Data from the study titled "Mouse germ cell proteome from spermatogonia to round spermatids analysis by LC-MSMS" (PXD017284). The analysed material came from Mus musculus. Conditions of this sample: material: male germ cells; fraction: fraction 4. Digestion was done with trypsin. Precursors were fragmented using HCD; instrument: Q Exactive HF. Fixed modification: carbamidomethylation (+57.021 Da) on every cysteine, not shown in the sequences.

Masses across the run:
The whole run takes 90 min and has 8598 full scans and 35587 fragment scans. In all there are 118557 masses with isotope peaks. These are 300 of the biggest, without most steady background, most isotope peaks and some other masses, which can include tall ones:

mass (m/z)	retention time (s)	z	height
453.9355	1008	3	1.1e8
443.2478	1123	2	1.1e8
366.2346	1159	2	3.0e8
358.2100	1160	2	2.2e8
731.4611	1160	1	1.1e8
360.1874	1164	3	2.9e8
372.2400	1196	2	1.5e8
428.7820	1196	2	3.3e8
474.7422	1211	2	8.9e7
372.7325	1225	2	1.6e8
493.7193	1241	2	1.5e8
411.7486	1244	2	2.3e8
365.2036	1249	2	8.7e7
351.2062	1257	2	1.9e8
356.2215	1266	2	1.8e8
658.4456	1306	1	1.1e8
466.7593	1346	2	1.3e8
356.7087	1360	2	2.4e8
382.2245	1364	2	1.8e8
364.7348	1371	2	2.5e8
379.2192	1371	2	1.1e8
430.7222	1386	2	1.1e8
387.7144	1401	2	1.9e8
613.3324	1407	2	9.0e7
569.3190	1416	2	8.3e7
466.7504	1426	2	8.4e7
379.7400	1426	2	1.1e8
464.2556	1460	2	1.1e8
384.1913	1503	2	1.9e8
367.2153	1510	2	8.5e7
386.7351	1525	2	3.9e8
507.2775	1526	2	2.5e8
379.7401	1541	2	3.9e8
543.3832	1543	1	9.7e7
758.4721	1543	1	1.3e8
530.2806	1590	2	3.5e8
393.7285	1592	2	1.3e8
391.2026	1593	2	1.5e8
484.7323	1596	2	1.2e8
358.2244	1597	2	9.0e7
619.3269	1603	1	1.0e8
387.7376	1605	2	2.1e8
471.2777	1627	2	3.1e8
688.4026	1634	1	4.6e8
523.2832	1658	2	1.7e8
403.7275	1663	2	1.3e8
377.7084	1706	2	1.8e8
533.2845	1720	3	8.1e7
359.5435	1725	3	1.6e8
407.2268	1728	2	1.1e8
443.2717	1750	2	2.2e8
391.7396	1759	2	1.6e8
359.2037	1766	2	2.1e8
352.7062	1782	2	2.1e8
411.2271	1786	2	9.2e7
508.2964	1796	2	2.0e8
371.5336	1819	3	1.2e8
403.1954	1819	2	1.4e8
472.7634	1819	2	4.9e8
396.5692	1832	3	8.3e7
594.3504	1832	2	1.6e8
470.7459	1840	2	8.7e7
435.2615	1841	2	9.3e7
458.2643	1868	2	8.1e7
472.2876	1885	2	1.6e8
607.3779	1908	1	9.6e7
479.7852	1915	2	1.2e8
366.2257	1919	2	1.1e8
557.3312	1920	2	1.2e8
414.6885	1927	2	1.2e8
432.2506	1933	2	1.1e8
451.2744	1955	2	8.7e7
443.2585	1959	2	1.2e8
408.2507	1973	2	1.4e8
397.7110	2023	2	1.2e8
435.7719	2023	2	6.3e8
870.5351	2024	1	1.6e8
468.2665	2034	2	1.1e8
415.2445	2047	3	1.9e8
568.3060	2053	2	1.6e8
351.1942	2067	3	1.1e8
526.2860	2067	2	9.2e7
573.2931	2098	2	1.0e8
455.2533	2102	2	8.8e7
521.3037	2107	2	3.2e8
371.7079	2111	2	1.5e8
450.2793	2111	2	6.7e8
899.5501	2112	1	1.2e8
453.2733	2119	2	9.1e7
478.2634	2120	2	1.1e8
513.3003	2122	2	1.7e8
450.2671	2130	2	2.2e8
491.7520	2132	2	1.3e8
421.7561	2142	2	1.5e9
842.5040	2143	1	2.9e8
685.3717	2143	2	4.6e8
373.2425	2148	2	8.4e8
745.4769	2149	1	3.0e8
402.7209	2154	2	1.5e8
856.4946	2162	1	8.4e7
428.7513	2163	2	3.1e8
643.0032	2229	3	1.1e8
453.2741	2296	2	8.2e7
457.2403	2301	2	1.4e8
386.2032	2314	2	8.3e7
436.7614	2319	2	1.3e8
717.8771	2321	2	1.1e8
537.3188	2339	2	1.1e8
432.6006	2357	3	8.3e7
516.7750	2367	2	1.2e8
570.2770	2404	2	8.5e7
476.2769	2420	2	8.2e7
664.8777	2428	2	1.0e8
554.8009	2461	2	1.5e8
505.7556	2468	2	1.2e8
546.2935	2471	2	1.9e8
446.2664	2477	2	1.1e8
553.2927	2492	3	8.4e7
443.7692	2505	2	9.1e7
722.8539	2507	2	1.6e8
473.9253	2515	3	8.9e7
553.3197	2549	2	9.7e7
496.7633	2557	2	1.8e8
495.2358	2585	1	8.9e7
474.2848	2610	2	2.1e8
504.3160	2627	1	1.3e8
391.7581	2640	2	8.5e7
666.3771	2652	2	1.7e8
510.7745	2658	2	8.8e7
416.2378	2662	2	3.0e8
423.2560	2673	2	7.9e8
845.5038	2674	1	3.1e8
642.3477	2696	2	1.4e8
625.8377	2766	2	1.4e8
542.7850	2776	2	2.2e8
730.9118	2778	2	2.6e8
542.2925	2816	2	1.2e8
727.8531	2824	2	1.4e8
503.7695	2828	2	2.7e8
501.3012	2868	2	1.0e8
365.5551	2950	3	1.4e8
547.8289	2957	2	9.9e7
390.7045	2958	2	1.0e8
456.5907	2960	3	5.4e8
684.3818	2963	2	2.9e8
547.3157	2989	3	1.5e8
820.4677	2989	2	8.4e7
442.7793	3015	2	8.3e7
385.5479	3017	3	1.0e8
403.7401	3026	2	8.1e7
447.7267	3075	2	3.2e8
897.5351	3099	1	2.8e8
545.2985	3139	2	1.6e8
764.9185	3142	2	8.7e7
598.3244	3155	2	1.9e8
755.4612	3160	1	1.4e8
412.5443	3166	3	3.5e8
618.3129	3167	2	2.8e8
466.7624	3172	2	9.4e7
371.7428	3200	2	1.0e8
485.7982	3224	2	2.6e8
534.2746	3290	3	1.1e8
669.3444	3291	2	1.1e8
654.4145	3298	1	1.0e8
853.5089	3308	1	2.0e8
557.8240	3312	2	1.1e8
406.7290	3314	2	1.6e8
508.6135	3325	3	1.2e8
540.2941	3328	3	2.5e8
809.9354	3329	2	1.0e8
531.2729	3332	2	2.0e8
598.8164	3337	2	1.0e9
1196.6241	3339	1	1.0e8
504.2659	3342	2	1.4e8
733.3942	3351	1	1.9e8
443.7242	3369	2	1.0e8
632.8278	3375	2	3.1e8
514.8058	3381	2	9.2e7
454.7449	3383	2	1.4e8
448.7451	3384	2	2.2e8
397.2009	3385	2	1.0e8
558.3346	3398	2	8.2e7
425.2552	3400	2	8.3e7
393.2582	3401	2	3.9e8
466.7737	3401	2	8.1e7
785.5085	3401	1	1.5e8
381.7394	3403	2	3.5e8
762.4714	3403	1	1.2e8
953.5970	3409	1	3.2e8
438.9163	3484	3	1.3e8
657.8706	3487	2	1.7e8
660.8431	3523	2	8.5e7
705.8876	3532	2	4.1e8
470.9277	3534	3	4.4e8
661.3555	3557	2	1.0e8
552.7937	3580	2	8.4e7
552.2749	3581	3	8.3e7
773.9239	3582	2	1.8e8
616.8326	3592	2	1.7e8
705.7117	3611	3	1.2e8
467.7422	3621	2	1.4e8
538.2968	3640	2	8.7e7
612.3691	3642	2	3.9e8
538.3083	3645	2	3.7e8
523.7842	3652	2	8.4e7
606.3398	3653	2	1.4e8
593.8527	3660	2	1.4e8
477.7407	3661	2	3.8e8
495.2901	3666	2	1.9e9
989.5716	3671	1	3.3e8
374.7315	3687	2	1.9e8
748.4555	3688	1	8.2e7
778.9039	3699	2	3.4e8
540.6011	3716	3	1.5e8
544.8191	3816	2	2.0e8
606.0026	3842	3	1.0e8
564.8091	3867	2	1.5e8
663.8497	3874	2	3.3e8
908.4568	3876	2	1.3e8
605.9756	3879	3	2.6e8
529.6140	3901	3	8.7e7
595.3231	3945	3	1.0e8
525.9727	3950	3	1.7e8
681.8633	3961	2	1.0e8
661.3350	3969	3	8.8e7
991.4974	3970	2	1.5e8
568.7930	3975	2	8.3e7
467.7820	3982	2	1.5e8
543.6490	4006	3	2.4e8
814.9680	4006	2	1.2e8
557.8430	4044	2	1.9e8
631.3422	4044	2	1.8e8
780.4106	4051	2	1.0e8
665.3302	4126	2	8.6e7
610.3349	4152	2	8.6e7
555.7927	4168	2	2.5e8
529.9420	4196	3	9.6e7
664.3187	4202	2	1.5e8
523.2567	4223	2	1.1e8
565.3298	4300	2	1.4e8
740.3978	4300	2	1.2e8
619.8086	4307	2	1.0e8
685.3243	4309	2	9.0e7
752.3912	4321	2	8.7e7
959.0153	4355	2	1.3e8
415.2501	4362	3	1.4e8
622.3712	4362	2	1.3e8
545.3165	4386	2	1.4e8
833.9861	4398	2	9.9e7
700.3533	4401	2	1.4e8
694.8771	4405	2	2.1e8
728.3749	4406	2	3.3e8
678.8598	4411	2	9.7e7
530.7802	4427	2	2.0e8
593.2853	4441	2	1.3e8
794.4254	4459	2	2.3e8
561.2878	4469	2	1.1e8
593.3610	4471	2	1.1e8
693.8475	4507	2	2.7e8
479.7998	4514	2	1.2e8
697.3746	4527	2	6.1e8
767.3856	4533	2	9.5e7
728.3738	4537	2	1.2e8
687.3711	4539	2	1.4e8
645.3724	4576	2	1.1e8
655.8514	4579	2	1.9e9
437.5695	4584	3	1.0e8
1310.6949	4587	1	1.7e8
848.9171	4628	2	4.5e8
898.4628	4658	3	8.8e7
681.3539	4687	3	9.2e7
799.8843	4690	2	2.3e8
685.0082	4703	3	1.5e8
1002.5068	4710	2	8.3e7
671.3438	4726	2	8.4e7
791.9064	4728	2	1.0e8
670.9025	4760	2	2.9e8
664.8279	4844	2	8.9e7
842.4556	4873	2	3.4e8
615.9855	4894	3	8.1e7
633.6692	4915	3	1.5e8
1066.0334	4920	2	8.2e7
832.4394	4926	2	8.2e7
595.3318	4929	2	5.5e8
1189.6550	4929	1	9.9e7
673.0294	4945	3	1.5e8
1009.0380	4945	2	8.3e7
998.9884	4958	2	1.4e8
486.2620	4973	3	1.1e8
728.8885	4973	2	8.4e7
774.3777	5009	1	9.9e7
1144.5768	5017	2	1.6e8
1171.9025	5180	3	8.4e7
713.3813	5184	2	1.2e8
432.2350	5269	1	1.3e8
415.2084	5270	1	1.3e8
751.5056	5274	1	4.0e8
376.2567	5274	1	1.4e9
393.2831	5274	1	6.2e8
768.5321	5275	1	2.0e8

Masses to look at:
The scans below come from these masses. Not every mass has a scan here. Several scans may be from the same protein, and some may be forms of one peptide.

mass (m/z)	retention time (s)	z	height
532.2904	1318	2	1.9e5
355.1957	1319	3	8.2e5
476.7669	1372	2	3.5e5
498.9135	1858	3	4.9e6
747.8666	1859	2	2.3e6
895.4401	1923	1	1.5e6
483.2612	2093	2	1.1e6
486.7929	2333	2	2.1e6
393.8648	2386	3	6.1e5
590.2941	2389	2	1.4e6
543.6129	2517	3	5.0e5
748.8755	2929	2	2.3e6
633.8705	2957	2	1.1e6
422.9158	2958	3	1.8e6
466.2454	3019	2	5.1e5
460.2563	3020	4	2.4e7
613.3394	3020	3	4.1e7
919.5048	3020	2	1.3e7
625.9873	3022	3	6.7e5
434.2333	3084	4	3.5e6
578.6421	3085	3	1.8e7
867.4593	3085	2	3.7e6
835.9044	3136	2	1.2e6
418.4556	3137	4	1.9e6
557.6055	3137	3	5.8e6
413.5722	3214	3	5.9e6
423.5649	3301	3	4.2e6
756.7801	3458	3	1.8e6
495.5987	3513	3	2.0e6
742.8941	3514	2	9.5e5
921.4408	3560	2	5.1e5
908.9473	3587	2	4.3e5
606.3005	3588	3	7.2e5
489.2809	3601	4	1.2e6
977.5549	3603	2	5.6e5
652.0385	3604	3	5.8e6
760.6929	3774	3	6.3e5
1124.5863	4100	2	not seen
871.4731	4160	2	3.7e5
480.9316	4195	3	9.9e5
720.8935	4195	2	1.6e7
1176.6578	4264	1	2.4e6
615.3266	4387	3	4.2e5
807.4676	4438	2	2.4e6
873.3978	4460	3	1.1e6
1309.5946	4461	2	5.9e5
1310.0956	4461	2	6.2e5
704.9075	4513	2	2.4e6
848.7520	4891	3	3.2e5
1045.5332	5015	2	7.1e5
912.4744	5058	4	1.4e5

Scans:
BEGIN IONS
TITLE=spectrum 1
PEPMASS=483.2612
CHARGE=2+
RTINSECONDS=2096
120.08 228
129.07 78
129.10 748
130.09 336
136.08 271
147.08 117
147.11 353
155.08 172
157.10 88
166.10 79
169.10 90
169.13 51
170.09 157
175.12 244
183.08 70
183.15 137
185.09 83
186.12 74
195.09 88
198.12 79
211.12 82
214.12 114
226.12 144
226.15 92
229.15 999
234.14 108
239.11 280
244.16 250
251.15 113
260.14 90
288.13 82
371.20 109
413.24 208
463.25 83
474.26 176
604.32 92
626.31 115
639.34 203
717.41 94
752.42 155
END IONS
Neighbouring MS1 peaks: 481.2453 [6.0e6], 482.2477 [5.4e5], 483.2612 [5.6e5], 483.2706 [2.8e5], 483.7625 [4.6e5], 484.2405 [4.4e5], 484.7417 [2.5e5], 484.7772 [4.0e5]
Marked peaks: 229.15 -> y2 +PL | 413.24 -> y4 +PS | 239.11 -> b2 +HT | 211.12 -> a2 | 474.26 -> precursor-H2O++
Hits: {"HTWKPSPL": "doubtful"}
Source protein: Mitochondrial fission regulator 1-like (Mtfr1l, Q9CWE0), if the peptide is right

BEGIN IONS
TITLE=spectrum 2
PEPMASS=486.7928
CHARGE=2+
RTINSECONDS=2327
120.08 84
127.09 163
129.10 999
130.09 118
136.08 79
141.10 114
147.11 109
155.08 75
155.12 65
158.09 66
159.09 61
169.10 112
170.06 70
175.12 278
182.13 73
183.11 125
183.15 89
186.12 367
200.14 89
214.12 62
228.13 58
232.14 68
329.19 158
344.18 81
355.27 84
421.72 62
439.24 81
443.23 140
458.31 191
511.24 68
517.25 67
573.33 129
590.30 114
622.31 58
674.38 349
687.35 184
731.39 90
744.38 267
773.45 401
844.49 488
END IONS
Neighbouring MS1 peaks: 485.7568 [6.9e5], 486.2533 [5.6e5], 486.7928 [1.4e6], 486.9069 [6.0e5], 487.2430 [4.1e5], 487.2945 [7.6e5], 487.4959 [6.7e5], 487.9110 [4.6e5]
Marked peaks: 175.12 -> y1 +R | 232.14 -> y2 +G | 458.31 -> y4 +LL | 573.33 -> y5 +D | 674.38 -> y6 +T | 773.45 -> y7 +V | 844.49 -> y8 +A | 200.14 -> b2 +KA | 158.09 -> y1-NH3 | 182.13 -> b2-H2O | 183.11 -> b2-NH3
Hits: {"KAVTDLLGR": "confident"}
Source protein: Actin nucleation-promoting factor WASL (Wasl, Q91YD9)
Probable co-eluting peptide: AGVGPFNPGR, charge 2, m/z 486.25; its peaks: 228.13 -> b3 | 329.19 -> y3 | 443.23 -> y4 | 590.30 -> y5 | 687.35 -> y6 | 744.38 -> y7

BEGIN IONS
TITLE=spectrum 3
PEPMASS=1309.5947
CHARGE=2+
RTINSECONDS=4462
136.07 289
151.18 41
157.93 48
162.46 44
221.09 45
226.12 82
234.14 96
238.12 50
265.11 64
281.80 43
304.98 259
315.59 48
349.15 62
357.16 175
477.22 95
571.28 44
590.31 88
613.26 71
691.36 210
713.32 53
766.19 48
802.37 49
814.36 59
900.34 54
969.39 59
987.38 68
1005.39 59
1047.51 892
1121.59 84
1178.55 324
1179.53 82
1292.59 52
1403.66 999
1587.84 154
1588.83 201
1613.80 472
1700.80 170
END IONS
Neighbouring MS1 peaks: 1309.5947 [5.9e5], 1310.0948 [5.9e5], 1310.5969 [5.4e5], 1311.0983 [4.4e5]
Marked peaks: 234.14 -> y2 +SK | 477.22 -> y4 +QD | 590.31 -> y5 +L | 691.36 -> y6 +T | 1047.51 -> y9 +PMQ | 1178.55 -> y10 +M | 1403.66 -> y12 +PQ | 1613.80 -> y14 +PL | 1700.80 -> y15 +S | 265.11 -> b2 +YT | 613.26 -> b5 +YGQ | 1005.39 -> b9 | 900.34 -> b8-H2O | 987.38 -> b9-H2O | 221.09 -> internal YG | 226.12 -> internal PQ | 349.15 -> internal YGQ | 357.16 -> internal PQM | 136.07 -> immonium Y
Hits: {"YTYGQSSMSPLPQMPMQTLQDSK": "confident"}
Source protein: Forkhead box protein O1 (Foxo1, Q9R1E0)

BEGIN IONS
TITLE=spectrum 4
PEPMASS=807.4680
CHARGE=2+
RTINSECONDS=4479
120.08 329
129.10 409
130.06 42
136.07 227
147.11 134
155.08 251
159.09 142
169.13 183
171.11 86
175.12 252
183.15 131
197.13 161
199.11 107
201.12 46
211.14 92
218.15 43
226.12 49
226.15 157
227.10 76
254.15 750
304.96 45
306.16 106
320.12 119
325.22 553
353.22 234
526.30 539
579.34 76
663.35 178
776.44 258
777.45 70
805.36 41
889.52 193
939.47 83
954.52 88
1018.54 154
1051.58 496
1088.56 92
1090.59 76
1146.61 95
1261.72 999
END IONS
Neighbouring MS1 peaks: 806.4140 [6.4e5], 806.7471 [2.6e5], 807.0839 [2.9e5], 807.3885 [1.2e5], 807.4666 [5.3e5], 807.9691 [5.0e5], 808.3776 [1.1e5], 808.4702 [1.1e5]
Marked peaks: 175.12 -> y1 +R | 954.52 -> y8 | 1051.58 -> y9 +P | 526.30 -> y9++ | 1261.72 -> y11 +PL | 197.13 -> b2 +VP | 254.15 -> b3 +G | 353.22 -> b4 +V | 169.13 -> a2 | 226.15 -> a3 | 325.22 -> a4 | 155.08 -> internal PG | 183.15 -> internal PL-CO | 199.11 -> internal PE-CO | 211.14 -> internal PL | 227.10 -> internal PE
Hits: {"VPGVPLPPEIQLAQR": "fairly confident"}
Source protein: Ribosomal RNA processing protein 1 homolog A (Rrp1, P56183)

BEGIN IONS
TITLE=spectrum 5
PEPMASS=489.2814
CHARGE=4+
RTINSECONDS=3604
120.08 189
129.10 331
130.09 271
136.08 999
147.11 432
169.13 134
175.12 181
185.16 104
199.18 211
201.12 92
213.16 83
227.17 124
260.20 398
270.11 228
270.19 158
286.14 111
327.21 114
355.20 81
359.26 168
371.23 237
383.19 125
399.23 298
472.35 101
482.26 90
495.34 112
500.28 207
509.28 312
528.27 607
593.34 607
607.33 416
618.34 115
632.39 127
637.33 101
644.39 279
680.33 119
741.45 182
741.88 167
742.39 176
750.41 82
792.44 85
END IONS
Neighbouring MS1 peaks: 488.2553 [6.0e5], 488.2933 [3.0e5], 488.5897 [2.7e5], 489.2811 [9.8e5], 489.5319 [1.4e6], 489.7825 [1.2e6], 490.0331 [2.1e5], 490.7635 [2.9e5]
Marked peaks: 147.11 -> y1 +K | 260.20 -> y2 +L | 359.26 -> y3 +V | 472.35 -> y4 +L | 644.39 -> y6 +GD | 741.45 -> y7 +P | 371.23 -> y7++ | 632.39 -> y12++ | 270.19 -> b2 +RI | 399.23 -> b3 +E | 528.27 -> b4 +E | 509.28 -> b8++ | 607.33 -> b10++ +PV | 741.88 -> b13++ +PGD | 129.10 -> y1-H2O | 130.09 -> y1-NH3 | 500.28 -> a4 | 185.16 -> internal LV-CO | 213.16 -> internal LV | 270.11 -> internal PGD | 286.14 -> internal GDL | 327.21 -> internal GLR | 383.19 -> internal PGDL | 482.26 -> internal PGDLV | 136.08 -> immonium Y
Hits: {"RIEEYGLRPVPGDLVLK": "confident"}
Source protein: Pseudouridylate synthase 7 homolog (Pus7, Q91VU7)

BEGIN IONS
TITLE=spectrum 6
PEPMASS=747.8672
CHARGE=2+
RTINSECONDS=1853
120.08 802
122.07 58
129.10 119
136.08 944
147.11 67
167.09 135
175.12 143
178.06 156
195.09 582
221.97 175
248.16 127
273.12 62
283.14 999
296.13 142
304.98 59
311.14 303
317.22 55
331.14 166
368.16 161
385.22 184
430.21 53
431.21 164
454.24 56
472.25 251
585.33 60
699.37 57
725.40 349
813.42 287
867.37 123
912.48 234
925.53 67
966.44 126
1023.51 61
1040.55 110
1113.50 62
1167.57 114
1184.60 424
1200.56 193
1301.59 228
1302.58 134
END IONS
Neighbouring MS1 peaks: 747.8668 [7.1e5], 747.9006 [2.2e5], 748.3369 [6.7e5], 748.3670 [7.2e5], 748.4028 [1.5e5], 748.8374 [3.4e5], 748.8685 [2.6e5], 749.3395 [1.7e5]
Marked peaks: 147.11 -> y1 +K | 248.16 -> y2 +T | 385.22 -> y3 +H | 472.25 -> y4 +S | 585.33 -> y5 +I | 699.37 -> y6 +N | 813.42 -> y7 +N | 912.48 -> y8 +V | 1040.55 -> y9 +Q | 1184.60 -> y11 +GS | 311.14 -> b2 +FY | 368.16 -> b3 +G | 129.10 -> y1-H2O | 454.24 -> y4-H2O | 1023.51 -> y9-NH3 | 1167.57 -> y11-NH3 | 283.14 -> a2 | 273.12 -> internal GSQ | 120.08 -> immonium F | 136.08 -> immonium Y
Hits: {"FYGSQVNNISHTK": "confident"}
Source protein: Actin nucleation-promoting factor WASL (Wasl, Q91YD9)
Probable co-eluting peptide: GHTSFVNSCYPAR, charge 2, m/z 748.34; its peaks: 175.12 -> y1 | 195.09 -> b2 | 296.13 -> b3 | 867.37 -> y7 | 966.44 -> y8 | 1113.50 -> y9 | 1301.59 -> y11

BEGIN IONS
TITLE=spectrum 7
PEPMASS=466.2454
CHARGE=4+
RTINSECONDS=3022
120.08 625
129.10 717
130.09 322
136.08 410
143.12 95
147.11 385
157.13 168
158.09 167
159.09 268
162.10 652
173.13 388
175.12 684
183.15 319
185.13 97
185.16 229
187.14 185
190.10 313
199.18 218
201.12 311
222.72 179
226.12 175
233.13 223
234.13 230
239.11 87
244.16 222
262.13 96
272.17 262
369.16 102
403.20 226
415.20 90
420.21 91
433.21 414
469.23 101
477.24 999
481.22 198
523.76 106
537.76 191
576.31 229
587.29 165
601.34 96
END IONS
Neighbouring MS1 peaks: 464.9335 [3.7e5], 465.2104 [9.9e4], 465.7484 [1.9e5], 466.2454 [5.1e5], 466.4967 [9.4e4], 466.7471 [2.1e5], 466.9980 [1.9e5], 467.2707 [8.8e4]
Marked peaks: 175.12 -> y1 +R | 420.21 -> y4 +GST | 477.24 -> y5 +G | 576.31 -> y6 +V | 481.22 -> b8++ | 537.76 -> b9++ +I | 587.29 -> b10++ +V | 158.09 -> y1-NH3 | 201.12 -> a2
Hits: {"LDKSQIHDIVLVGGSTR + an aluminium ion in place of three protons (+23.958 Da) (site open)": "tentative"}
Source protein: Heat shock cognate 71 kDa protein (Hspa8, P63017), if the peptide is right

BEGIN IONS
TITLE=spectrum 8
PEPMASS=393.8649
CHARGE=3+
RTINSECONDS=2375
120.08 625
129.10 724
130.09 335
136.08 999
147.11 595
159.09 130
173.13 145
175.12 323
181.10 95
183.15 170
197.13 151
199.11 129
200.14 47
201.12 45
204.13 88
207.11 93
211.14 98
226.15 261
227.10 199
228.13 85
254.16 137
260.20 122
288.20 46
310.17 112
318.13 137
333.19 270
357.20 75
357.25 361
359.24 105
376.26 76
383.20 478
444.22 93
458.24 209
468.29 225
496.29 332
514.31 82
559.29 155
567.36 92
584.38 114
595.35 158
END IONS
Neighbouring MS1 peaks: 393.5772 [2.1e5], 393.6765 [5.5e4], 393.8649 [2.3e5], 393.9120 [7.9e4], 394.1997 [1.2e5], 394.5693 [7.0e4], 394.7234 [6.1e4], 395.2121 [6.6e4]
Marked peaks: 147.11 -> y1 +K | 333.19 -> y2 +W | 559.29 -> y4 +PE | 226.15 -> b2 +KP | 458.24 -> b4 +TM | 129.10 -> y1-H2O | 130.09 -> y1-NH3 | 444.22 -> y3-H2O | 310.17 -> b3-NH3 | 136.08 -> immonium Y | 159.09 -> immonium W
Hits: {"KPTMYPEWK": "confident"}
Source protein: Protein kinase C delta type (Prkcd, P28867)
Probable co-eluting peptide: RPEIVVQPLK, charge 3, m/z 393.58; its peaks: 254.16 -> b2 | 260.20 -> y2 | 357.25 -> y3 | 383.20 -> b3 | 496.29 -> b4 | 584.38 -> y5 | 595.35 -> b5

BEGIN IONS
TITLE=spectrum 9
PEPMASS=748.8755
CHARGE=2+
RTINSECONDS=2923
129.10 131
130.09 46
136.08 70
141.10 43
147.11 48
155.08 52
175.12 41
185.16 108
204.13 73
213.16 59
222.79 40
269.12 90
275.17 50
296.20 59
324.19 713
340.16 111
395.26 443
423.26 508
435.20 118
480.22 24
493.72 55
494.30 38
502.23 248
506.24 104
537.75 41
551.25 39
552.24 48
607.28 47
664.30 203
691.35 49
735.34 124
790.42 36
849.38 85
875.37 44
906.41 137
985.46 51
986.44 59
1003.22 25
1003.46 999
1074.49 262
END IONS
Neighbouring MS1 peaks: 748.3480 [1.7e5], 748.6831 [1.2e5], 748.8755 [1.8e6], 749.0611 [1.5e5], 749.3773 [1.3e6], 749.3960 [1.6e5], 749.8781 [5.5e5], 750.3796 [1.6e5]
Marked peaks: 147.11 -> y1 +K | 204.13 -> y2 +G | 275.17 -> y3 +A | 435.20 -> y4 +C | 506.24 -> y5 +A | 607.28 -> y6 +T | 664.30 -> y7 +G | 735.34 -> y8 +A | 849.38 -> y9 +N | 906.41 -> y10 +G | 1003.46 -> y11 +P | 502.23 -> y11++ | 1074.49 -> y12 +A | 537.75 -> y12++ | 324.19 -> b3 +(-17.03)-QVL | 423.26 -> b4 +V | 494.30 -> b5 +A | 129.10 -> y1-H2O | 130.09 -> y1-NH3 | 985.46 -> y11-H2O | 986.44 -> y11-NH3 | 493.72 -> y11-NH3++ | 296.20 -> a3 | 395.26 -> a4 | 155.08 -> internal PG | 185.16 -> internal VL-CO | 213.16 -> internal VL | 269.12 -> internal PGN | 340.16 -> internal APGN
Hits: {"(-17.03)-QVLVAPGNAGTACAGK": "confident"}
Source protein: Trifunctional purine biosynthetic protein adenosine-3 (Gart, Q64737)

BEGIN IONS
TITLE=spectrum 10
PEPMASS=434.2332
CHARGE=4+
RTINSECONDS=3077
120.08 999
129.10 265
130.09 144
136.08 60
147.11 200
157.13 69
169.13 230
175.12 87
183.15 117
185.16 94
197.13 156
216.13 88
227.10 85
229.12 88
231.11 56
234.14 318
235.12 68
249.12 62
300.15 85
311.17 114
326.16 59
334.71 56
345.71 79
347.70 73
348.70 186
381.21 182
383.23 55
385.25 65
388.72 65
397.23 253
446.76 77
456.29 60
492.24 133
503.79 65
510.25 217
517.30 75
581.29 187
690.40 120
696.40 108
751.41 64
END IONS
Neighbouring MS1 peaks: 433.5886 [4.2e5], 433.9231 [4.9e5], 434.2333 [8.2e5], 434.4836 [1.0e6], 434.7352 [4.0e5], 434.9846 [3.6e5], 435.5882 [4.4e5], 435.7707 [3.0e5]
Marked peaks: 147.11 -> y1 +K | 234.14 -> y2 +S | 381.21 -> y3 +F | 510.25 -> y4 +E | 581.29 -> y5 +A | 129.10 -> b2++ +KK | 696.40 -> b6 | 348.70 -> b6++ | 397.23 -> b7++ +P | 446.76 -> b8++ +V | 503.79 -> b9++ +N | 130.09 -> y1-NH3 | 216.13 -> y2-H2O | 492.24 -> y4-H2O | 388.72 -> b7-NH3++ | 169.13 -> internal VP-CO | 197.13 -> internal VP | 227.10 -> internal PE | 229.12 -> internal EV | 311.17 -> internal PVN | 120.08 -> immonium F
Hits: {"KKNPEVPVNFAEFSK": "confident"}
Source protein: High mobility group protein B3 (Hmgb3, O54879)

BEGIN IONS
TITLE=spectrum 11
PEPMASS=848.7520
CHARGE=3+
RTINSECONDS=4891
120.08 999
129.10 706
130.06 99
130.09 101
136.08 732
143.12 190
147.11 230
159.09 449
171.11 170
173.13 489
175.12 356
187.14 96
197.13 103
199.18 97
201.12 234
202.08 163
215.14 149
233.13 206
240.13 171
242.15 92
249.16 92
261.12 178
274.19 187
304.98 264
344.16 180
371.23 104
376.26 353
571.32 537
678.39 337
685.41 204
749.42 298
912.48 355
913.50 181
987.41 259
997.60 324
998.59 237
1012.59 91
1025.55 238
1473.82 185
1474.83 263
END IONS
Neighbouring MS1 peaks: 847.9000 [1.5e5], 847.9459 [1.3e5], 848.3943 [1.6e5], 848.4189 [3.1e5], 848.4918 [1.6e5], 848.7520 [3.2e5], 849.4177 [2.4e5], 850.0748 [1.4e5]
Marked peaks: 147.11 -> y1 +K | 678.39 -> y6 | 749.42 -> y7 +A | 912.48 -> y8 +Y | 171.11 -> b2 +AV | 987.41 -> b10 | 129.10 -> y1-H2O | 130.09 -> y1-NH3 | 143.12 -> a2 | 242.15 -> internal AGI | 136.08 -> immonium Y
Hits: {"AVDGMQQEGAPYTGILYAGIM(+15.99)LTK picked at isotope +1": "fairly confident"}
Source protein: Trifunctional purine biosynthetic protein adenosine-3 (Gart, Q64737)

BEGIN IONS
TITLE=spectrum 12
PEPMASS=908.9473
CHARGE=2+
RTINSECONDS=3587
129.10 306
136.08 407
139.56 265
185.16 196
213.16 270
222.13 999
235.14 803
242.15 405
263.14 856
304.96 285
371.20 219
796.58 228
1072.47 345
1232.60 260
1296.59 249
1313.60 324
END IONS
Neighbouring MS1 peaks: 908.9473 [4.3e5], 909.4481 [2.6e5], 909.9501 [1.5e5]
Marked peaks: 371.20 -> y3 +HSK | 1072.47 -> y9 | 1313.60 -> y11 +QL | 263.14 -> b2 +YV | 129.10 -> y1-H2O | 1296.59 -> y11-NH3 | 235.14 -> a2 | 213.16 -> internal VL | 136.08 -> immonium Y
Hits: {"YVLQQLSNWQDAHSK": "fairly confident"}
Source protein: Huntingtin-associated protein 1 (Hap1, O35668)

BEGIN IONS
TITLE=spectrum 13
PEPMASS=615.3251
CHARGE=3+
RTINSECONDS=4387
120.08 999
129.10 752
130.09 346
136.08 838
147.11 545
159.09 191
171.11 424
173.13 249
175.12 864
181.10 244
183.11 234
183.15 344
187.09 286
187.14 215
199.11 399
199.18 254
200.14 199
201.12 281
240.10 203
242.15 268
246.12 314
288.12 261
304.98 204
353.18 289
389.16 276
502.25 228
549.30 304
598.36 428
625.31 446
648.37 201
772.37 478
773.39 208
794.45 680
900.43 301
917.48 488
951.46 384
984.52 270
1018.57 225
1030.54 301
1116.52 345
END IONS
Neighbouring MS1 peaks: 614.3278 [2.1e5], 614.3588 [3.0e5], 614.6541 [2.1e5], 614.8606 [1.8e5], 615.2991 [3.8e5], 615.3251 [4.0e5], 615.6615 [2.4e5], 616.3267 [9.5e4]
Marked peaks: 147.11 -> y1 +K | 549.30 -> y5 | 648.37 -> y6 +V | 951.46 -> y9 +GDM | 625.31 -> y13++ | 794.45 -> b8 | 129.10 -> y1-H2O | 130.09 -> y1-NH3 | 201.12 -> a2
Hits: {"LN(+0.98)RLPAAGVGDMVMATVK": "tentative"}
Source protein: Large ribosomal subunit protein uL14 (Rpl23, P62830), if the peptide is right

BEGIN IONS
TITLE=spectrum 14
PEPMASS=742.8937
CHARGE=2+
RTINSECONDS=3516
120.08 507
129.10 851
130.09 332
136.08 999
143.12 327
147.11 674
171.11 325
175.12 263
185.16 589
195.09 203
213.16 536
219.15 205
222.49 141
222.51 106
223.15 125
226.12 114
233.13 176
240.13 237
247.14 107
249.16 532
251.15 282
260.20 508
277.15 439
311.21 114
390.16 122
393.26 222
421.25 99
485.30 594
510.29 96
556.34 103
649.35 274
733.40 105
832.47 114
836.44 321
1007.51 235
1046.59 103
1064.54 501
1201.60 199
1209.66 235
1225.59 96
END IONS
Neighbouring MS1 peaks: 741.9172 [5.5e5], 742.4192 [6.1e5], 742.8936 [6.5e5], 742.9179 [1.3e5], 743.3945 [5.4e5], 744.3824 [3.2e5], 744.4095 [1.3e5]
Marked peaks: 147.11 -> y1 +K | 260.20 -> y2 +L | 649.35 -> y5 +PYE | 1007.51 -> y8 +PFN | 1064.54 -> y9 +G | 1201.60 -> y10 +H | 171.11 -> b2 +AV | 421.25 -> b4 +LH | 836.44 -> b8 | 1225.59 -> b11 +PYE | 129.10 -> y1-H2O | 130.09 -> y1-NH3 | 143.12 -> a2 | 393.26 -> a4 | 185.16 -> internal VL-CO | 195.09 -> internal HG | 213.16 -> internal VL | 223.15 -> internal LH-CO | 251.15 -> internal LH | 120.08 -> immonium F | 136.08 -> immonium Y
Hits: {"AVLHGPFNPYELK": "confident"}
Source protein: ATP-dependent RNA helicase TDRD9 (Tdrd9, Q14BI7)

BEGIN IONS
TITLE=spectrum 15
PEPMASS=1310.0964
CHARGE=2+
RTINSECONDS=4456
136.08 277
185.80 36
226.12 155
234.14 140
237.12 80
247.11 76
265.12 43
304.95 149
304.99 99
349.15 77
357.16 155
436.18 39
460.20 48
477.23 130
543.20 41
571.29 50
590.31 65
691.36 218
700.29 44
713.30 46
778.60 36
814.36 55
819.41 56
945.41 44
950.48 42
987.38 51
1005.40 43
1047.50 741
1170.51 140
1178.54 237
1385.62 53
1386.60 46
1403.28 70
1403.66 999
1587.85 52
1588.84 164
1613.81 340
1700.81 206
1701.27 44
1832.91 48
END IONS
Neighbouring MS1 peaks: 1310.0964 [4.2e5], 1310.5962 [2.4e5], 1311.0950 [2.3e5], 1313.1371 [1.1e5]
Marked peaks: 234.14 -> y2 +SK | 477.23 -> y4 +QD | 590.31 -> y5 +L | 691.36 -> y6 +T | 819.41 -> y7 +Q | 1047.50 -> y9 +PM | 1178.54 -> y10 +M | 1403.66 -> y12 +PQ | 1700.81 -> y15 +SPL | 265.12 -> b2 +YT | 700.29 -> b6 | 460.20 -> y4-NH3 | 247.11 -> b2-H2O | 987.38 -> b9-H2O | 237.12 -> a2 | 226.12 -> internal PQ | 357.16 -> internal PQM | 436.18 -> internal YGQS | 571.29 -> internal PMQTL | 713.30 -> internal PQMPMQ | 136.08 -> immonium Y
Hits: {"YTYGQSSMSPLPQMPMQTLQDSK picked at isotope +1": "confident"}
Source protein: Forkhead box protein O1 (Foxo1, Q9R1E0)

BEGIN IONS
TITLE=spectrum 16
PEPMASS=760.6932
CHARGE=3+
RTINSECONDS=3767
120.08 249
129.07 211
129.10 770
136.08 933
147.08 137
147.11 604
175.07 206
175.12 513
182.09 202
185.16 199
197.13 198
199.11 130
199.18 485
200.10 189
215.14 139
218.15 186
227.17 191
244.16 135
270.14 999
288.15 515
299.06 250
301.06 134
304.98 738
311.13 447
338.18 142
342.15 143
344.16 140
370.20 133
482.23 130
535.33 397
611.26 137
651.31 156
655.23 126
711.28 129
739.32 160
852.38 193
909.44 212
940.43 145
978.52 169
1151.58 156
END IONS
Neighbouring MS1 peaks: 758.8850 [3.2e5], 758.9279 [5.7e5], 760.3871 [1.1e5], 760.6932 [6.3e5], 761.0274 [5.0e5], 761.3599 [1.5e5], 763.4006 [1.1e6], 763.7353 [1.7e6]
Marked peaks: 147.11 -> y1 +K | 218.15 -> y2 +A | 739.32 -> y6 | 852.38 -> y7 +L | 940.43 -> y16++ | 175.07 -> b2 +SS | 288.15 -> b3 +L | 909.44 -> b16++ | 129.10 -> y1-H2O | 270.14 -> b3-H2O | 147.08 -> a2 | 120.08 -> immonium F | 136.08 -> immonium Y
Hits: {"SSLLGFHTHADYVLEM(+15.99)NMAK": "leaning", "SSLLGFHTHADYVLEMNM(+15.99)AK": "doubtful"}
Localization is not certain.
Source protein: Thimet oligopeptidase (Thop1, Q8C1A5)

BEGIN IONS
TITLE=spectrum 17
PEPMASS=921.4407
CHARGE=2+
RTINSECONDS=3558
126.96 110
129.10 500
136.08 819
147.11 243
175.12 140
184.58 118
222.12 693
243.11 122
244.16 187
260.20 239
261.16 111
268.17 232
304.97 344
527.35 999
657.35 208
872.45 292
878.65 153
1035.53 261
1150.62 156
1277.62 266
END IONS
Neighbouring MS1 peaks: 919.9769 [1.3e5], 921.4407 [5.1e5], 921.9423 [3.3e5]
Marked peaks: 147.11 -> y1 +K | 260.20 -> y2 +L | 527.35 -> y5 +PGL | 872.45 -> y8 +NCA | 1035.53 -> y9 +Y | 1277.62 -> y11 +NQ | 129.10 -> y1-H2O | 243.11 -> internal NQ | 268.17 -> internal PGL | 136.08 -> immonium Y
Hits: {"SSYGGLNQYNCAPGLLK": "fairly confident"}
Source protein: Forkhead box protein O1 (Foxo1, Q9R1E0)

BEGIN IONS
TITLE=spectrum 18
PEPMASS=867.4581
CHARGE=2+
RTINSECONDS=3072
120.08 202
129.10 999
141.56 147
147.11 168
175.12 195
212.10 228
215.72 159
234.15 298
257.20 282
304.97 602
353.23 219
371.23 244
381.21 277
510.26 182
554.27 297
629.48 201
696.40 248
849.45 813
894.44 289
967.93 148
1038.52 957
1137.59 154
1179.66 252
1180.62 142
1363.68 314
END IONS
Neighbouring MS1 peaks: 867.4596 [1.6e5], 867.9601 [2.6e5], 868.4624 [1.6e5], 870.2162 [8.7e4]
Same neutral mass as scan 10, at another charge and at about the same time. The peaks in common include scan 10's b6, y1, y2, y3 and y4.
Marked peaks: 147.11 -> y1 +K | 234.15 -> y2 +S | 381.21 -> y3 +F | 510.26 -> y4 +E | 1038.52 -> y9 | 1137.59 -> y10 +V | 1363.68 -> y12 +PE | 257.20 -> b2 +KK | 371.23 -> b3 +N | 696.40 -> b6 +PEV | 129.10 -> y1-H2O | 353.23 -> b3-H2O | 212.10 -> internal NP | 120.08 -> immonium F
Hits: {"KKNPEVPVNFAEFSK": "confident"}
Source protein: High mobility group protein B3 (Hmgb3, O54879)

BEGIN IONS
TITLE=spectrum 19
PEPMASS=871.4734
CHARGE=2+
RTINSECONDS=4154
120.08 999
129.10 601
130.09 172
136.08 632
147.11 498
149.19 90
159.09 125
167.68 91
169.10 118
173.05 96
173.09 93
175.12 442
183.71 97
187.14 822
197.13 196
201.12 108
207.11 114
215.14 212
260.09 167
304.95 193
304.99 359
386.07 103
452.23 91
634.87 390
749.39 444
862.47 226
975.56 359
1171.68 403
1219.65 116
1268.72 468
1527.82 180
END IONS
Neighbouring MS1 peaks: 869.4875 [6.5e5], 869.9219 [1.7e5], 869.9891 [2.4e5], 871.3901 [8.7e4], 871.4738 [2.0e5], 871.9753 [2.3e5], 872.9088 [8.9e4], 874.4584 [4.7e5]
Marked peaks: 175.12 -> y1 +R | 749.39 -> y7 | 862.47 -> y8 +L | 975.56 -> y9 +L | 1171.68 -> y11 +PV | 1268.72 -> y12 +P | 634.87 -> y12++ | 1527.82 -> y15 +GDS | 215.14 -> b2 +TI | 197.13 -> b2-H2O | 187.14 -> a2 | 173.05 -> internal GD | 260.09 -> internal GDS | 136.08 -> immonium Y
Hits: {"TIGDSPPVLLGGPVYTR": "fairly confident"}
Source protein: FERM, ARHGEF and pleckstrin domain-containing protein 2 (Farp2, Q91VS8)

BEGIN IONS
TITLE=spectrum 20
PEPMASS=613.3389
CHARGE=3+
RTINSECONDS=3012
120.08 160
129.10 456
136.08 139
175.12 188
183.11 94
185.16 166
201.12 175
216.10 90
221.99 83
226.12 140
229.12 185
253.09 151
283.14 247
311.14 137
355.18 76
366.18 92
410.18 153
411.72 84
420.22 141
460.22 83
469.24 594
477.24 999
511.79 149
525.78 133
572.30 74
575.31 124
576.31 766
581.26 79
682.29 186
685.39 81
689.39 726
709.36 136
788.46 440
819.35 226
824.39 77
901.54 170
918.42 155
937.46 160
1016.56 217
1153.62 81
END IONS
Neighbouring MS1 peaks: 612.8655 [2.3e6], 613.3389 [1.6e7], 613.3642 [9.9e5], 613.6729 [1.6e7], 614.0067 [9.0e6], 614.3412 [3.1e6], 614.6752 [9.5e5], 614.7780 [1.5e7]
Marked peaks: 175.12 -> y1 +R | 420.22 -> y4 +GST | 477.24 -> y5 +G | 576.31 -> y6 +V | 689.39 -> y7 +L | 788.46 -> y8 +V | 901.54 -> y9 +I | 1016.56 -> y10 +D | 1153.62 -> y11 +H | 229.12 -> b2 +LD | 572.30 -> b5 +KSQ | 685.39 -> b6 +I | 411.72 -> b7++ +H | 937.46 -> b8 +D | 469.24 -> b8++ | 525.78 -> b9++ +I | 575.31 -> b10++ +V | 201.12 -> a2 | 216.10 -> internal SQ | 253.09 -> internal HD | 366.18 -> internal IHD
Hits: {"LDKSQIHDIVLVGGSTR": "confident"}
Source protein: Heat shock cognate 71 kDa protein (Hspa8, P63017)

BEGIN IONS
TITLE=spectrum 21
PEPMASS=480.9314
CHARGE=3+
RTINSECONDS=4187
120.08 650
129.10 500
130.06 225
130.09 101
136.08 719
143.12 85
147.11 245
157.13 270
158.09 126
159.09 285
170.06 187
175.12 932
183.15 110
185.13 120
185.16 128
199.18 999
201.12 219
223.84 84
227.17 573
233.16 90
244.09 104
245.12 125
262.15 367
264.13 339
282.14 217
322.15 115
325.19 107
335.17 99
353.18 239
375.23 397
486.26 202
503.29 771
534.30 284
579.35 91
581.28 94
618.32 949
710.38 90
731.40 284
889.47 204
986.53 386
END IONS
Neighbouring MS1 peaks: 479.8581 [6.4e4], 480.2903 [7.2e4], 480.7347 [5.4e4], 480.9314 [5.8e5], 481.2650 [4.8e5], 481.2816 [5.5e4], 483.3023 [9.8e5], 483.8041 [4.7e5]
Marked peaks: 175.12 -> y1 +R | 262.15 -> y2 +S | 375.23 -> y3 +L | 503.29 -> y4 +Q | 618.32 -> y5 +D | 731.40 -> y6 +L | 889.47 -> y8 +SA | 986.53 -> y9 +P | 227.17 -> b2 +II | 710.38 -> b7 | 158.09 -> y1-NH3 | 245.12 -> y2-NH3 | 486.26 -> y4-NH3 | 199.18 -> a2 | 157.13 -> internal AL-CO | 185.13 -> internal AL | 201.12 -> internal LS | 244.09 -> internal DQ | 264.13 -> internal PPS-H2O | 282.14 -> internal PPS | 353.18 -> internal PPSA
Hits: {"IIMPPSALDQLSR": "confident"}
Source protein: Ubiquitin recognition factor in ER-associated degradation protein 1 (Ufd1, P70362)

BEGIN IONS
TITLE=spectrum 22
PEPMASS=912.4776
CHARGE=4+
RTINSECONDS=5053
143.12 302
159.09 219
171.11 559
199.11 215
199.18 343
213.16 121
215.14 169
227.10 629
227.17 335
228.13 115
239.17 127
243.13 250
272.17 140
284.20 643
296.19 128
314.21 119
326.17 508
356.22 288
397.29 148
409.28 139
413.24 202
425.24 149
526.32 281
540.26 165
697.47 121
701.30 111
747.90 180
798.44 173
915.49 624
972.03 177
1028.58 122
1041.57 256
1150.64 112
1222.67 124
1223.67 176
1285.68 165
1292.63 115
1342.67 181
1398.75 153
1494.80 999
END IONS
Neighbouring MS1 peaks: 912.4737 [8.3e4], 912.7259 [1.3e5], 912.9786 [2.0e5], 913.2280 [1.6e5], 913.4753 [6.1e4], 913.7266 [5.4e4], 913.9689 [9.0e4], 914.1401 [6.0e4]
Marked peaks: 272.17 -> y2 +PR | 697.47 -> y6 | 1494.80 -> y14 | 747.90 -> y14++ | 972.03 -> y18++ | 1292.63 -> y23++ | 171.11 -> b2 +AV | 284.20 -> b3 +L | 526.32 -> b5 +IE | 143.12 -> a2 | 326.17 -> internal PEV | 356.22 -> internal LIE | 425.24 -> internal PEVV | 540.26 -> internal PEVVD | 159.09 -> immonium W
Hits: {"AVLIELPEVVDYTMMPTHIPAEGGAWEVVVKPR": "fairly confident"}
Source protein: Paraneoplastic antigen-like protein 5 (Pnma5, Q5DTT8)

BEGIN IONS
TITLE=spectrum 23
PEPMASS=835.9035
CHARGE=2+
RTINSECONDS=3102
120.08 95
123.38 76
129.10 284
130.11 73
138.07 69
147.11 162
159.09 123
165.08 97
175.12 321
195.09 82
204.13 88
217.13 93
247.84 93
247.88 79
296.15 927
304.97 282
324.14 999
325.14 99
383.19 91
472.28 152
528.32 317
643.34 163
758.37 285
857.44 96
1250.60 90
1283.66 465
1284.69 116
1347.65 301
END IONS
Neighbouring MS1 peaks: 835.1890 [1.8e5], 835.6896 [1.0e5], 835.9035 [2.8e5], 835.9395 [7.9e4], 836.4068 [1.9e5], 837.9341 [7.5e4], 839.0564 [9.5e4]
Marked peaks: 147.11 -> y1 +K | 528.32 -> y5 | 643.34 -> y6 +D | 758.37 -> y7 +N(+0.98) | 857.44 -> y8 +V | 1250.60 -> y11 +FM(+15.99)V | 1347.65 -> y12 +P | 324.14 -> b2 +HW | 129.10 -> y1-H2O | 1283.66 -> y12-CH4SO | 296.15 -> a2 | 120.08 -> immonium F | 159.09 -> immonium W
Hits: {"HWPFM(+15.99)VVN(+0.98)DAGRPK": "confident"}
Source protein: Heat shock cognate 71 kDa protein (Hspa8, P63017)

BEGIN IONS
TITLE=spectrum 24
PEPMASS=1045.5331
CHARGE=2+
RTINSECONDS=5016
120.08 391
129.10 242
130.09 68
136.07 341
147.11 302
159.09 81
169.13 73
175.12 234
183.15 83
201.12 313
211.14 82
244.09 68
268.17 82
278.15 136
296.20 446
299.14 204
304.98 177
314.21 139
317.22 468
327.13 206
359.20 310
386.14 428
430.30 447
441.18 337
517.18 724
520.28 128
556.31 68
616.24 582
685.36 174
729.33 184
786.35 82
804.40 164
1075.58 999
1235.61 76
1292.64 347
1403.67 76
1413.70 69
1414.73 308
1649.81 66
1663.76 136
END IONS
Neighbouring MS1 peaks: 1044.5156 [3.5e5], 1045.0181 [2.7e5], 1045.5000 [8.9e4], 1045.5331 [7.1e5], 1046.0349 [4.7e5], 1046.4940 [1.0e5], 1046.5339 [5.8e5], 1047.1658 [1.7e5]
Marked peaks: 147.11 -> y1 +K | 278.15 -> y2 +M | 520.28 -> y4 +EL | 1075.58 -> y9 | 1235.61 -> y10 +C | 1292.64 -> y11 +G | 1663.76 -> y14 +DQQ | 201.12 -> b2 +LS | 314.21 -> b3 +L | 129.10 -> y1-H2O | 130.09 -> y1-NH3 | 1403.67 -> y12-NH3 | 296.20 -> b3-H2O | 556.31 -> internal PPTFL | 685.36 -> internal PPTFLE | 120.08 -> immonium F
Hits: {"LSLLDQQGCPPTFLELMK": "confident"}
Source protein: Paraneoplastic antigen-like protein 5 (Pnma5, Q5DTT8)

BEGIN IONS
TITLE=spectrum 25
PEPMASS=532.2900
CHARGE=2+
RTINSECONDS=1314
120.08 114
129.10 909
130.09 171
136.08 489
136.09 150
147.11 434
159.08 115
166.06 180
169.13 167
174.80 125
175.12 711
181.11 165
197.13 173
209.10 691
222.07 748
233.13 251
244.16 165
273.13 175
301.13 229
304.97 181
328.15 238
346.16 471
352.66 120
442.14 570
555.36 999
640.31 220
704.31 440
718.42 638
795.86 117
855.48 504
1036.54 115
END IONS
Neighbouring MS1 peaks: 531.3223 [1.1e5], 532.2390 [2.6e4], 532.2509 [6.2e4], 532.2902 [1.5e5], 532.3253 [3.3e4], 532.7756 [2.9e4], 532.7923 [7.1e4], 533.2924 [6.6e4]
Marked peaks: 175.12 -> y1 +R | 555.36 -> y5 | 718.42 -> y6 +Y | 855.48 -> y7 +H | 209.10 -> b2 +AH | 346.16 -> b3 +H | 328.15 -> b3-H2O | 181.11 -> a2 | 169.13 -> internal PV-CO | 197.13 -> internal PV | 273.13 -> internal HY-CO | 301.13 -> internal HY | 136.08 -> immonium Y
Hits: {"AHHYPVALR": "confident"}
Source protein: Fas-activated serine/threonine kinase (Fastk, Q9JIX9)

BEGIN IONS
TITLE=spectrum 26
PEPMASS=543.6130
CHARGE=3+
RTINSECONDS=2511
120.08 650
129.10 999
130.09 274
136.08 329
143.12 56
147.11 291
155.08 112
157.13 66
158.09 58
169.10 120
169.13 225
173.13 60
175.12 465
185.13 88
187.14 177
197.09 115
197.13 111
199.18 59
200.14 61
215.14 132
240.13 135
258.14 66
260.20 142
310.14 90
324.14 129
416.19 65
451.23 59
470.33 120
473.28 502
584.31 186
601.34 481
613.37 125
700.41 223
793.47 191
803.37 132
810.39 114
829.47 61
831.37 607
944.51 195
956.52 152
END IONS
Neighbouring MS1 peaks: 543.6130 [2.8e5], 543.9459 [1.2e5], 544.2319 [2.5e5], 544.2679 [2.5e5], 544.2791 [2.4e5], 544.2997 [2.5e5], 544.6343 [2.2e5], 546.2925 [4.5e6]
Marked peaks: 175.12 -> y1 +R | 473.28 -> y4 +GLQ | 601.34 -> y5 +Q | 700.41 -> y6 +V | 416.19 -> b4 | 831.37 -> b9 | 158.09 -> y1-NH3 | 584.31 -> y5-NH3 | 803.37 -> a9 | 120.08 -> immonium F
Hits: {"SGDRPFGGGPVQGLQR picked at isotope +1": "fairly confident"}
Source protein: Fas-activated serine/threonine kinase (Fastk, Q9JIX9)

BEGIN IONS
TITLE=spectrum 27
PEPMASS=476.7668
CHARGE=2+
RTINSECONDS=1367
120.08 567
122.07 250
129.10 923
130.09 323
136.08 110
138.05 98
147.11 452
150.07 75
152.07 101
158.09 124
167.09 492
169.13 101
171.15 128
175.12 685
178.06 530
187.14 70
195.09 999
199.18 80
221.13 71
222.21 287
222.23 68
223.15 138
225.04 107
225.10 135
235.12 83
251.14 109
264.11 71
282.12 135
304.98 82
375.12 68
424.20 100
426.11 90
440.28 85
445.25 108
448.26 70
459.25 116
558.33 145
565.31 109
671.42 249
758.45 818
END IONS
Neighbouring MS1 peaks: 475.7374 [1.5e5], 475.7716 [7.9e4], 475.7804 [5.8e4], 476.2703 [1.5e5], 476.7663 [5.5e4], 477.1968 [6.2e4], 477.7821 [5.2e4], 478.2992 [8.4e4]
Marked peaks: 175.12 -> y1 +R | 445.25 -> y4 +QAA | 558.33 -> y5 +L | 671.42 -> y6 +L | 758.45 -> y7 +S | 448.26 -> y8++ +H | 195.09 -> b2 +GH | 282.12 -> b3 +S | 158.09 -> y1-NH3 | 264.11 -> b3-H2O | 167.09 -> a2 | 225.10 -> internal HS
Hits: {"GHSLLQAAR": "confident"}
Source protein: Poly [ADP-ribose] polymerase tankyrase-1 (Tnks, Q6PFX9) (or a close relative)

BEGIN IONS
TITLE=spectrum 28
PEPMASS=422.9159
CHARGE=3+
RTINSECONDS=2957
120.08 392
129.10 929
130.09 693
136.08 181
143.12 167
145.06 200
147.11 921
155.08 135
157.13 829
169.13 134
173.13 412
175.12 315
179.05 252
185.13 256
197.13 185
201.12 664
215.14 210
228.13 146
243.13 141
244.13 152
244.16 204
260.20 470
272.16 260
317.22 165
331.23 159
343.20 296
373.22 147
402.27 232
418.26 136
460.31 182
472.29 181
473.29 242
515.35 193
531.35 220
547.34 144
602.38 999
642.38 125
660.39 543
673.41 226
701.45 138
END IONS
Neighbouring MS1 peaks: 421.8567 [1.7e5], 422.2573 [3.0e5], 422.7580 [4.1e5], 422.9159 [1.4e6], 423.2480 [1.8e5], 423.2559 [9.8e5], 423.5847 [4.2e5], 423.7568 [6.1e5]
Marked peaks: 147.11 -> y1 +K | 260.20 -> y2 +I | 460.31 -> y4 +SL | 547.34 -> y5 +S | 228.13 -> b2 +VQ | 129.10 -> y1-H2O | 130.09 -> y1-NH3
Hits: {"VQIEHISSLIK": "fairly confident"}
Source protein: 26S proteasome non-ATPase regulatory subunit 11 (Psmd11, Q8BG32)

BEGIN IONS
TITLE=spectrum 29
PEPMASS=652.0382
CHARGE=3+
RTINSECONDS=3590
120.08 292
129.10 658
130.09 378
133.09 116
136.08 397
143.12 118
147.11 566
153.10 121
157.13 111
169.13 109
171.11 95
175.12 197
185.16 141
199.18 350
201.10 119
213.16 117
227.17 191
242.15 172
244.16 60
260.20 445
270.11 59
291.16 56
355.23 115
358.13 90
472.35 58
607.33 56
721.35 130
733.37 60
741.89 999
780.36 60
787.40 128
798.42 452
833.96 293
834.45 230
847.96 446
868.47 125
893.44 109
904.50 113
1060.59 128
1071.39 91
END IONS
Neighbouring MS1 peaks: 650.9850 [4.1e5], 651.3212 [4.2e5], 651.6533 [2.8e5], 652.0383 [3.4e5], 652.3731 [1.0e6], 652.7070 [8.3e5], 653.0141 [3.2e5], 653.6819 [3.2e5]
The same neutral mass as scan 5, in a different charge state and at about the same time. The peaks in common include that scan's b10++, b13++, y1, y2 and y4.
Marked peaks: 147.11 -> y1 +K | 260.20 -> y2 +L | 472.35 -> y4 +LV | 607.33 -> b10++ | 741.89 -> b13++ +PGD | 798.42 -> b14++ +L | 847.96 -> b15++ +V | 904.50 -> b16++ +L | 129.10 -> y1-H2O | 130.09 -> y1-NH3 | 833.96 -> y15-H2O++ | 834.45 -> y15-NH3++ | 733.37 -> b13-NH3++ | 143.12 -> internal GL-CO | 171.11 -> internal GL | 185.16 -> internal LV-CO | 213.16 -> internal LV | 270.11 -> internal PGD | 136.08 -> immonium Y
Hits: {"RIEEYGLRPVPGDLVLK": "fairly confident"}
Source protein: Pseudouridylate synthase 7 homolog (Pus7, Q91VU7)

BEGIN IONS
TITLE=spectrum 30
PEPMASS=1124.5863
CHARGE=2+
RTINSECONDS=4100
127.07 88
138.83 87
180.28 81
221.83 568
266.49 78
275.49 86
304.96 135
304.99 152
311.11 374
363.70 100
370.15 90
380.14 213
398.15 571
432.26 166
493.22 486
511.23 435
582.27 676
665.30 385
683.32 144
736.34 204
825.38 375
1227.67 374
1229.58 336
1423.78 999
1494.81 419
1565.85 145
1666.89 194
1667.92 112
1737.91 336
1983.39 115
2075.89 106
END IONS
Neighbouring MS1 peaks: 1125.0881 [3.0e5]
Marked peaks: 432.26 -> y3 +REK | 1227.67 -> y11 | 1423.78 -> y13 +PV | 1494.81 -> y14 +A | 1565.85 -> y15 +A | 1666.89 -> y16 +T | 311.11 -> b2 +(+42.01)-MH | 398.15 -> b3 +S | 511.23 -> b4 +L | 582.27 -> b5 +A | 683.32 -> b6 +T | 825.38 -> b8 +AA | 380.14 -> b3-H2O | 493.22 -> b4-H2O | 665.30 -> b6-H2O | 736.34 -> b7-H2O | 370.15 -> a3
Hits: {"(+42.01)-MHSLATAAPVPTALAQVDREK": "fairly confident"}
Source protein: CCR4-NOT transcription complex subunit 9 (Cnot9, Q9JKY0)

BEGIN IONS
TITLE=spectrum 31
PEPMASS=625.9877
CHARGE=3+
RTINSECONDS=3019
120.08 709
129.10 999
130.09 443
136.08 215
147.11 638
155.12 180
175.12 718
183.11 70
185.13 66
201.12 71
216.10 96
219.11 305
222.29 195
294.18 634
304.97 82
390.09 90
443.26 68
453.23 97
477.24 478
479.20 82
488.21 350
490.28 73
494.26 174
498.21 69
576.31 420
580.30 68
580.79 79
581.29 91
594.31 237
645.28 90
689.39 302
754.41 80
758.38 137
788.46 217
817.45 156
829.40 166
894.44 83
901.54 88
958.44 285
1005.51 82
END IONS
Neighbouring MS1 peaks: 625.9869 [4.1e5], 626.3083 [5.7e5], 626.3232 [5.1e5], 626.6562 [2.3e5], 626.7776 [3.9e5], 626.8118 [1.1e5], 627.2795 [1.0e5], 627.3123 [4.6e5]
Marked peaks: 175.12 -> y1 +R | 477.24 -> y5 | 576.31 -> y6 +V | 689.39 -> y7 +L | 788.46 -> y8 +V | 901.54 -> y9 +I | 488.21 -> b8++ | 479.20 -> b8-H2O++ | 201.12 -> a2
Hits: {"LDKSQIHDIVLVGGSTR + a calcium ion in place of two protons (+37.947 Da) (site open)": "tentative"}
Source protein: Heat shock cognate 71 kDa protein (Hspa8, P63017), if the peptide is right

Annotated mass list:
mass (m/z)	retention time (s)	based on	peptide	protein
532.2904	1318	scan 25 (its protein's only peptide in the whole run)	AHHYPVALR	Fastk (rests on one peptide)
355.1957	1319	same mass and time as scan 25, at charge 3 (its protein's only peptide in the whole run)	AHHYPVALR	Fastk (rests on one peptide)
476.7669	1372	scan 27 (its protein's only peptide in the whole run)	GHSLLQAAR	Tnks (or a close relative) (rests on one peptide)
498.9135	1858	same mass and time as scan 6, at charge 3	FYGSQVNNISHTK	Wasl
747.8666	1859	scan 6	FYGSQVNNISHTK	Wasl
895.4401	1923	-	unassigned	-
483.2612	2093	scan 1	HTWKPSPL (only a guess)	Mtfr1l, if the peptide is right
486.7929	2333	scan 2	KAVTDLLGR	Wasl
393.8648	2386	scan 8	KPTMYPEWK	Prkcd
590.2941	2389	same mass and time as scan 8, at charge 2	KPTMYPEWK	Prkcd
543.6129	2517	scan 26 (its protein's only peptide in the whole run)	SGDRPFGGGPVQGLQR picked at isotope +1	Fastk (rests on one peptide)
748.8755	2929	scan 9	(-17.03)-QVLVAPGNAGTACAGK	Gart
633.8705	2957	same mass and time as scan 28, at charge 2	VQIEHISSLIK	Psmd11
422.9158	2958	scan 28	VQIEHISSLIK	Psmd11
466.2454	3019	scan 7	LDKSQIHDIVLVGGSTR with an aluminium ion in place of three protons (+23.958 Da) (unlocalised) (only a guess)	Hspa8, if the peptide is right
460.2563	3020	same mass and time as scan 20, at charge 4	LDKSQIHDIVLVGGSTR	Hspa8
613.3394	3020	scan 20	LDKSQIHDIVLVGGSTR	Hspa8
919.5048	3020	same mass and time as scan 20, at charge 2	LDKSQIHDIVLVGGSTR	Hspa8
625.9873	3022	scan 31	LDKSQIHDIVLVGGSTR, carrying a calcium ion in place of two protons (+37.947 Da) at an undetermined site (only a guess)	Hspa8, if the peptide is right
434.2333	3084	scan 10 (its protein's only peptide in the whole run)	KKNPEVPVNFAEFSK	Hmgb3 (rests on one peptide)
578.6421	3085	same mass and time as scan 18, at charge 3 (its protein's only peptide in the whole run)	KKNPEVPVNFAEFSK	Hmgb3 (rests on one peptide)
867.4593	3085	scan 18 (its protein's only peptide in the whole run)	KKNPEVPVNFAEFSK	Hmgb3 (rests on one peptide)
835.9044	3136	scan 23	HWPFM(+15.99)VVN(+0.98)DAGRPK	Hspa8
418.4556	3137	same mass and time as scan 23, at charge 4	HWPFM(+15.99)VVN(+0.98)DAGRPK	Hspa8
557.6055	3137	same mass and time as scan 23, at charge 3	HWPFM(+15.99)VVN(+0.98)DAGRPK	Hspa8
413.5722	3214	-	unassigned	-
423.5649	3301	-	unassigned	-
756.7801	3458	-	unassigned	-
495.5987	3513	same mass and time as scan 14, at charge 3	AVLHGPFNPYELK	Tdrd9
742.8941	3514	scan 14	AVLHGPFNPYELK	Tdrd9
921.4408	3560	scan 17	SSYGGLNQYNCAPGLLK	Foxo1
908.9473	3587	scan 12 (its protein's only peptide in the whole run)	YVLQQLSNWQDAHSK	Hap1 (rests on one peptide)
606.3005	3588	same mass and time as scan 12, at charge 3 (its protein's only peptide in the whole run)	YVLQQLSNWQDAHSK	Hap1 (rests on one peptide)
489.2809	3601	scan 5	RIEEYGLRPVPGDLVLK	Pus7
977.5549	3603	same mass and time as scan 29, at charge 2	RIEEYGLRPVPGDLVLK	Pus7
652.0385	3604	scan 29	RIEEYGLRPVPGDLVLK	Pus7
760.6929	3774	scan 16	SSLLGFHTHADYVLEM(+15.99)NMAK (site uncertain)	Thop1
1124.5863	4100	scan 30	(+42.01)-MHSLATAAPVPTALAQVDREK	Cnot9
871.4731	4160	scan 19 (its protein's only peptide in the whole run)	TIGDSPPVLLGGPVYTR	Farp2 (rests on one peptide)
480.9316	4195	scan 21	IIMPPSALDQLSR	Ufd1
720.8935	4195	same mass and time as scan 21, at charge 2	IIMPPSALDQLSR	Ufd1
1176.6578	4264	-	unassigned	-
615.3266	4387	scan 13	LN(+0.98)RLPAAGVGDMVMATVK (only a guess)	Rpl23, if the peptide is right
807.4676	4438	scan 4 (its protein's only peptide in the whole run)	VPGVPLPPEIQLAQR	Rrp1 (rests on one peptide)
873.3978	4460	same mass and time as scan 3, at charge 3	YTYGQSSMSPLPQMPMQTLQDSK	Foxo1
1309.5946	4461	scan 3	YTYGQSSMSPLPQMPMQTLQDSK	Foxo1
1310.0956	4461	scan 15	YTYGQSSMSPLPQMPMQTLQDSK picked at isotope +1	Foxo1
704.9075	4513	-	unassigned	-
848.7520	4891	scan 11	AVDGMQQEGAPYTGILYAGIM(+15.99)LTK picked at isotope +1	Gart
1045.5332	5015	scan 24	LSLLDQQGCPPTFLELMK	Pnma5
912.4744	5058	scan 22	AVLIELPEVVDYTMMPTHIPAEGGAWEVVVKPR	Pnma5

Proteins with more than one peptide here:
- Scans 2 and 6: 2 peptides of Actin nucleation-promoting factor WASL (Wasl, Q91YD9). These scans cover residues 129-137 and 171-183 of its 501 residues.
- Scans 3, 15 and 17: 2 peptides of Forkhead box protein O1 (Foxo1, Q9R1E0). These scans cover residues 421-460 of its 652 residues.
- Scans 9 and 11: 2 peptides of Trifunctional purine biosynthetic protein adenosine-3 (Gart, Q64737). These scans cover residues 29-44 and 258-281 of its 1010 residues.
- Scans 20 and 23: 2 peptides of Heat shock cognate 71 kDa protein (Hspa8, P63017). These scans cover residues 89-102 and 326-342 of its 646 residues. Scans 7 and 31 may belong here too.
- Scans 22 and 24: 2 peptides of Paraneoplastic antigen-like protein 5 (Pnma5, Q5DTT8). These scans cover residues 64-96 and 307-324 of its 618 residues.
- Scans 25 and 26: 2 peptides of Fas-activated serine/threonine kinase (Fastk, Q9JIX9). These scans cover residues 34-49 and 73-81 of its 511 residues.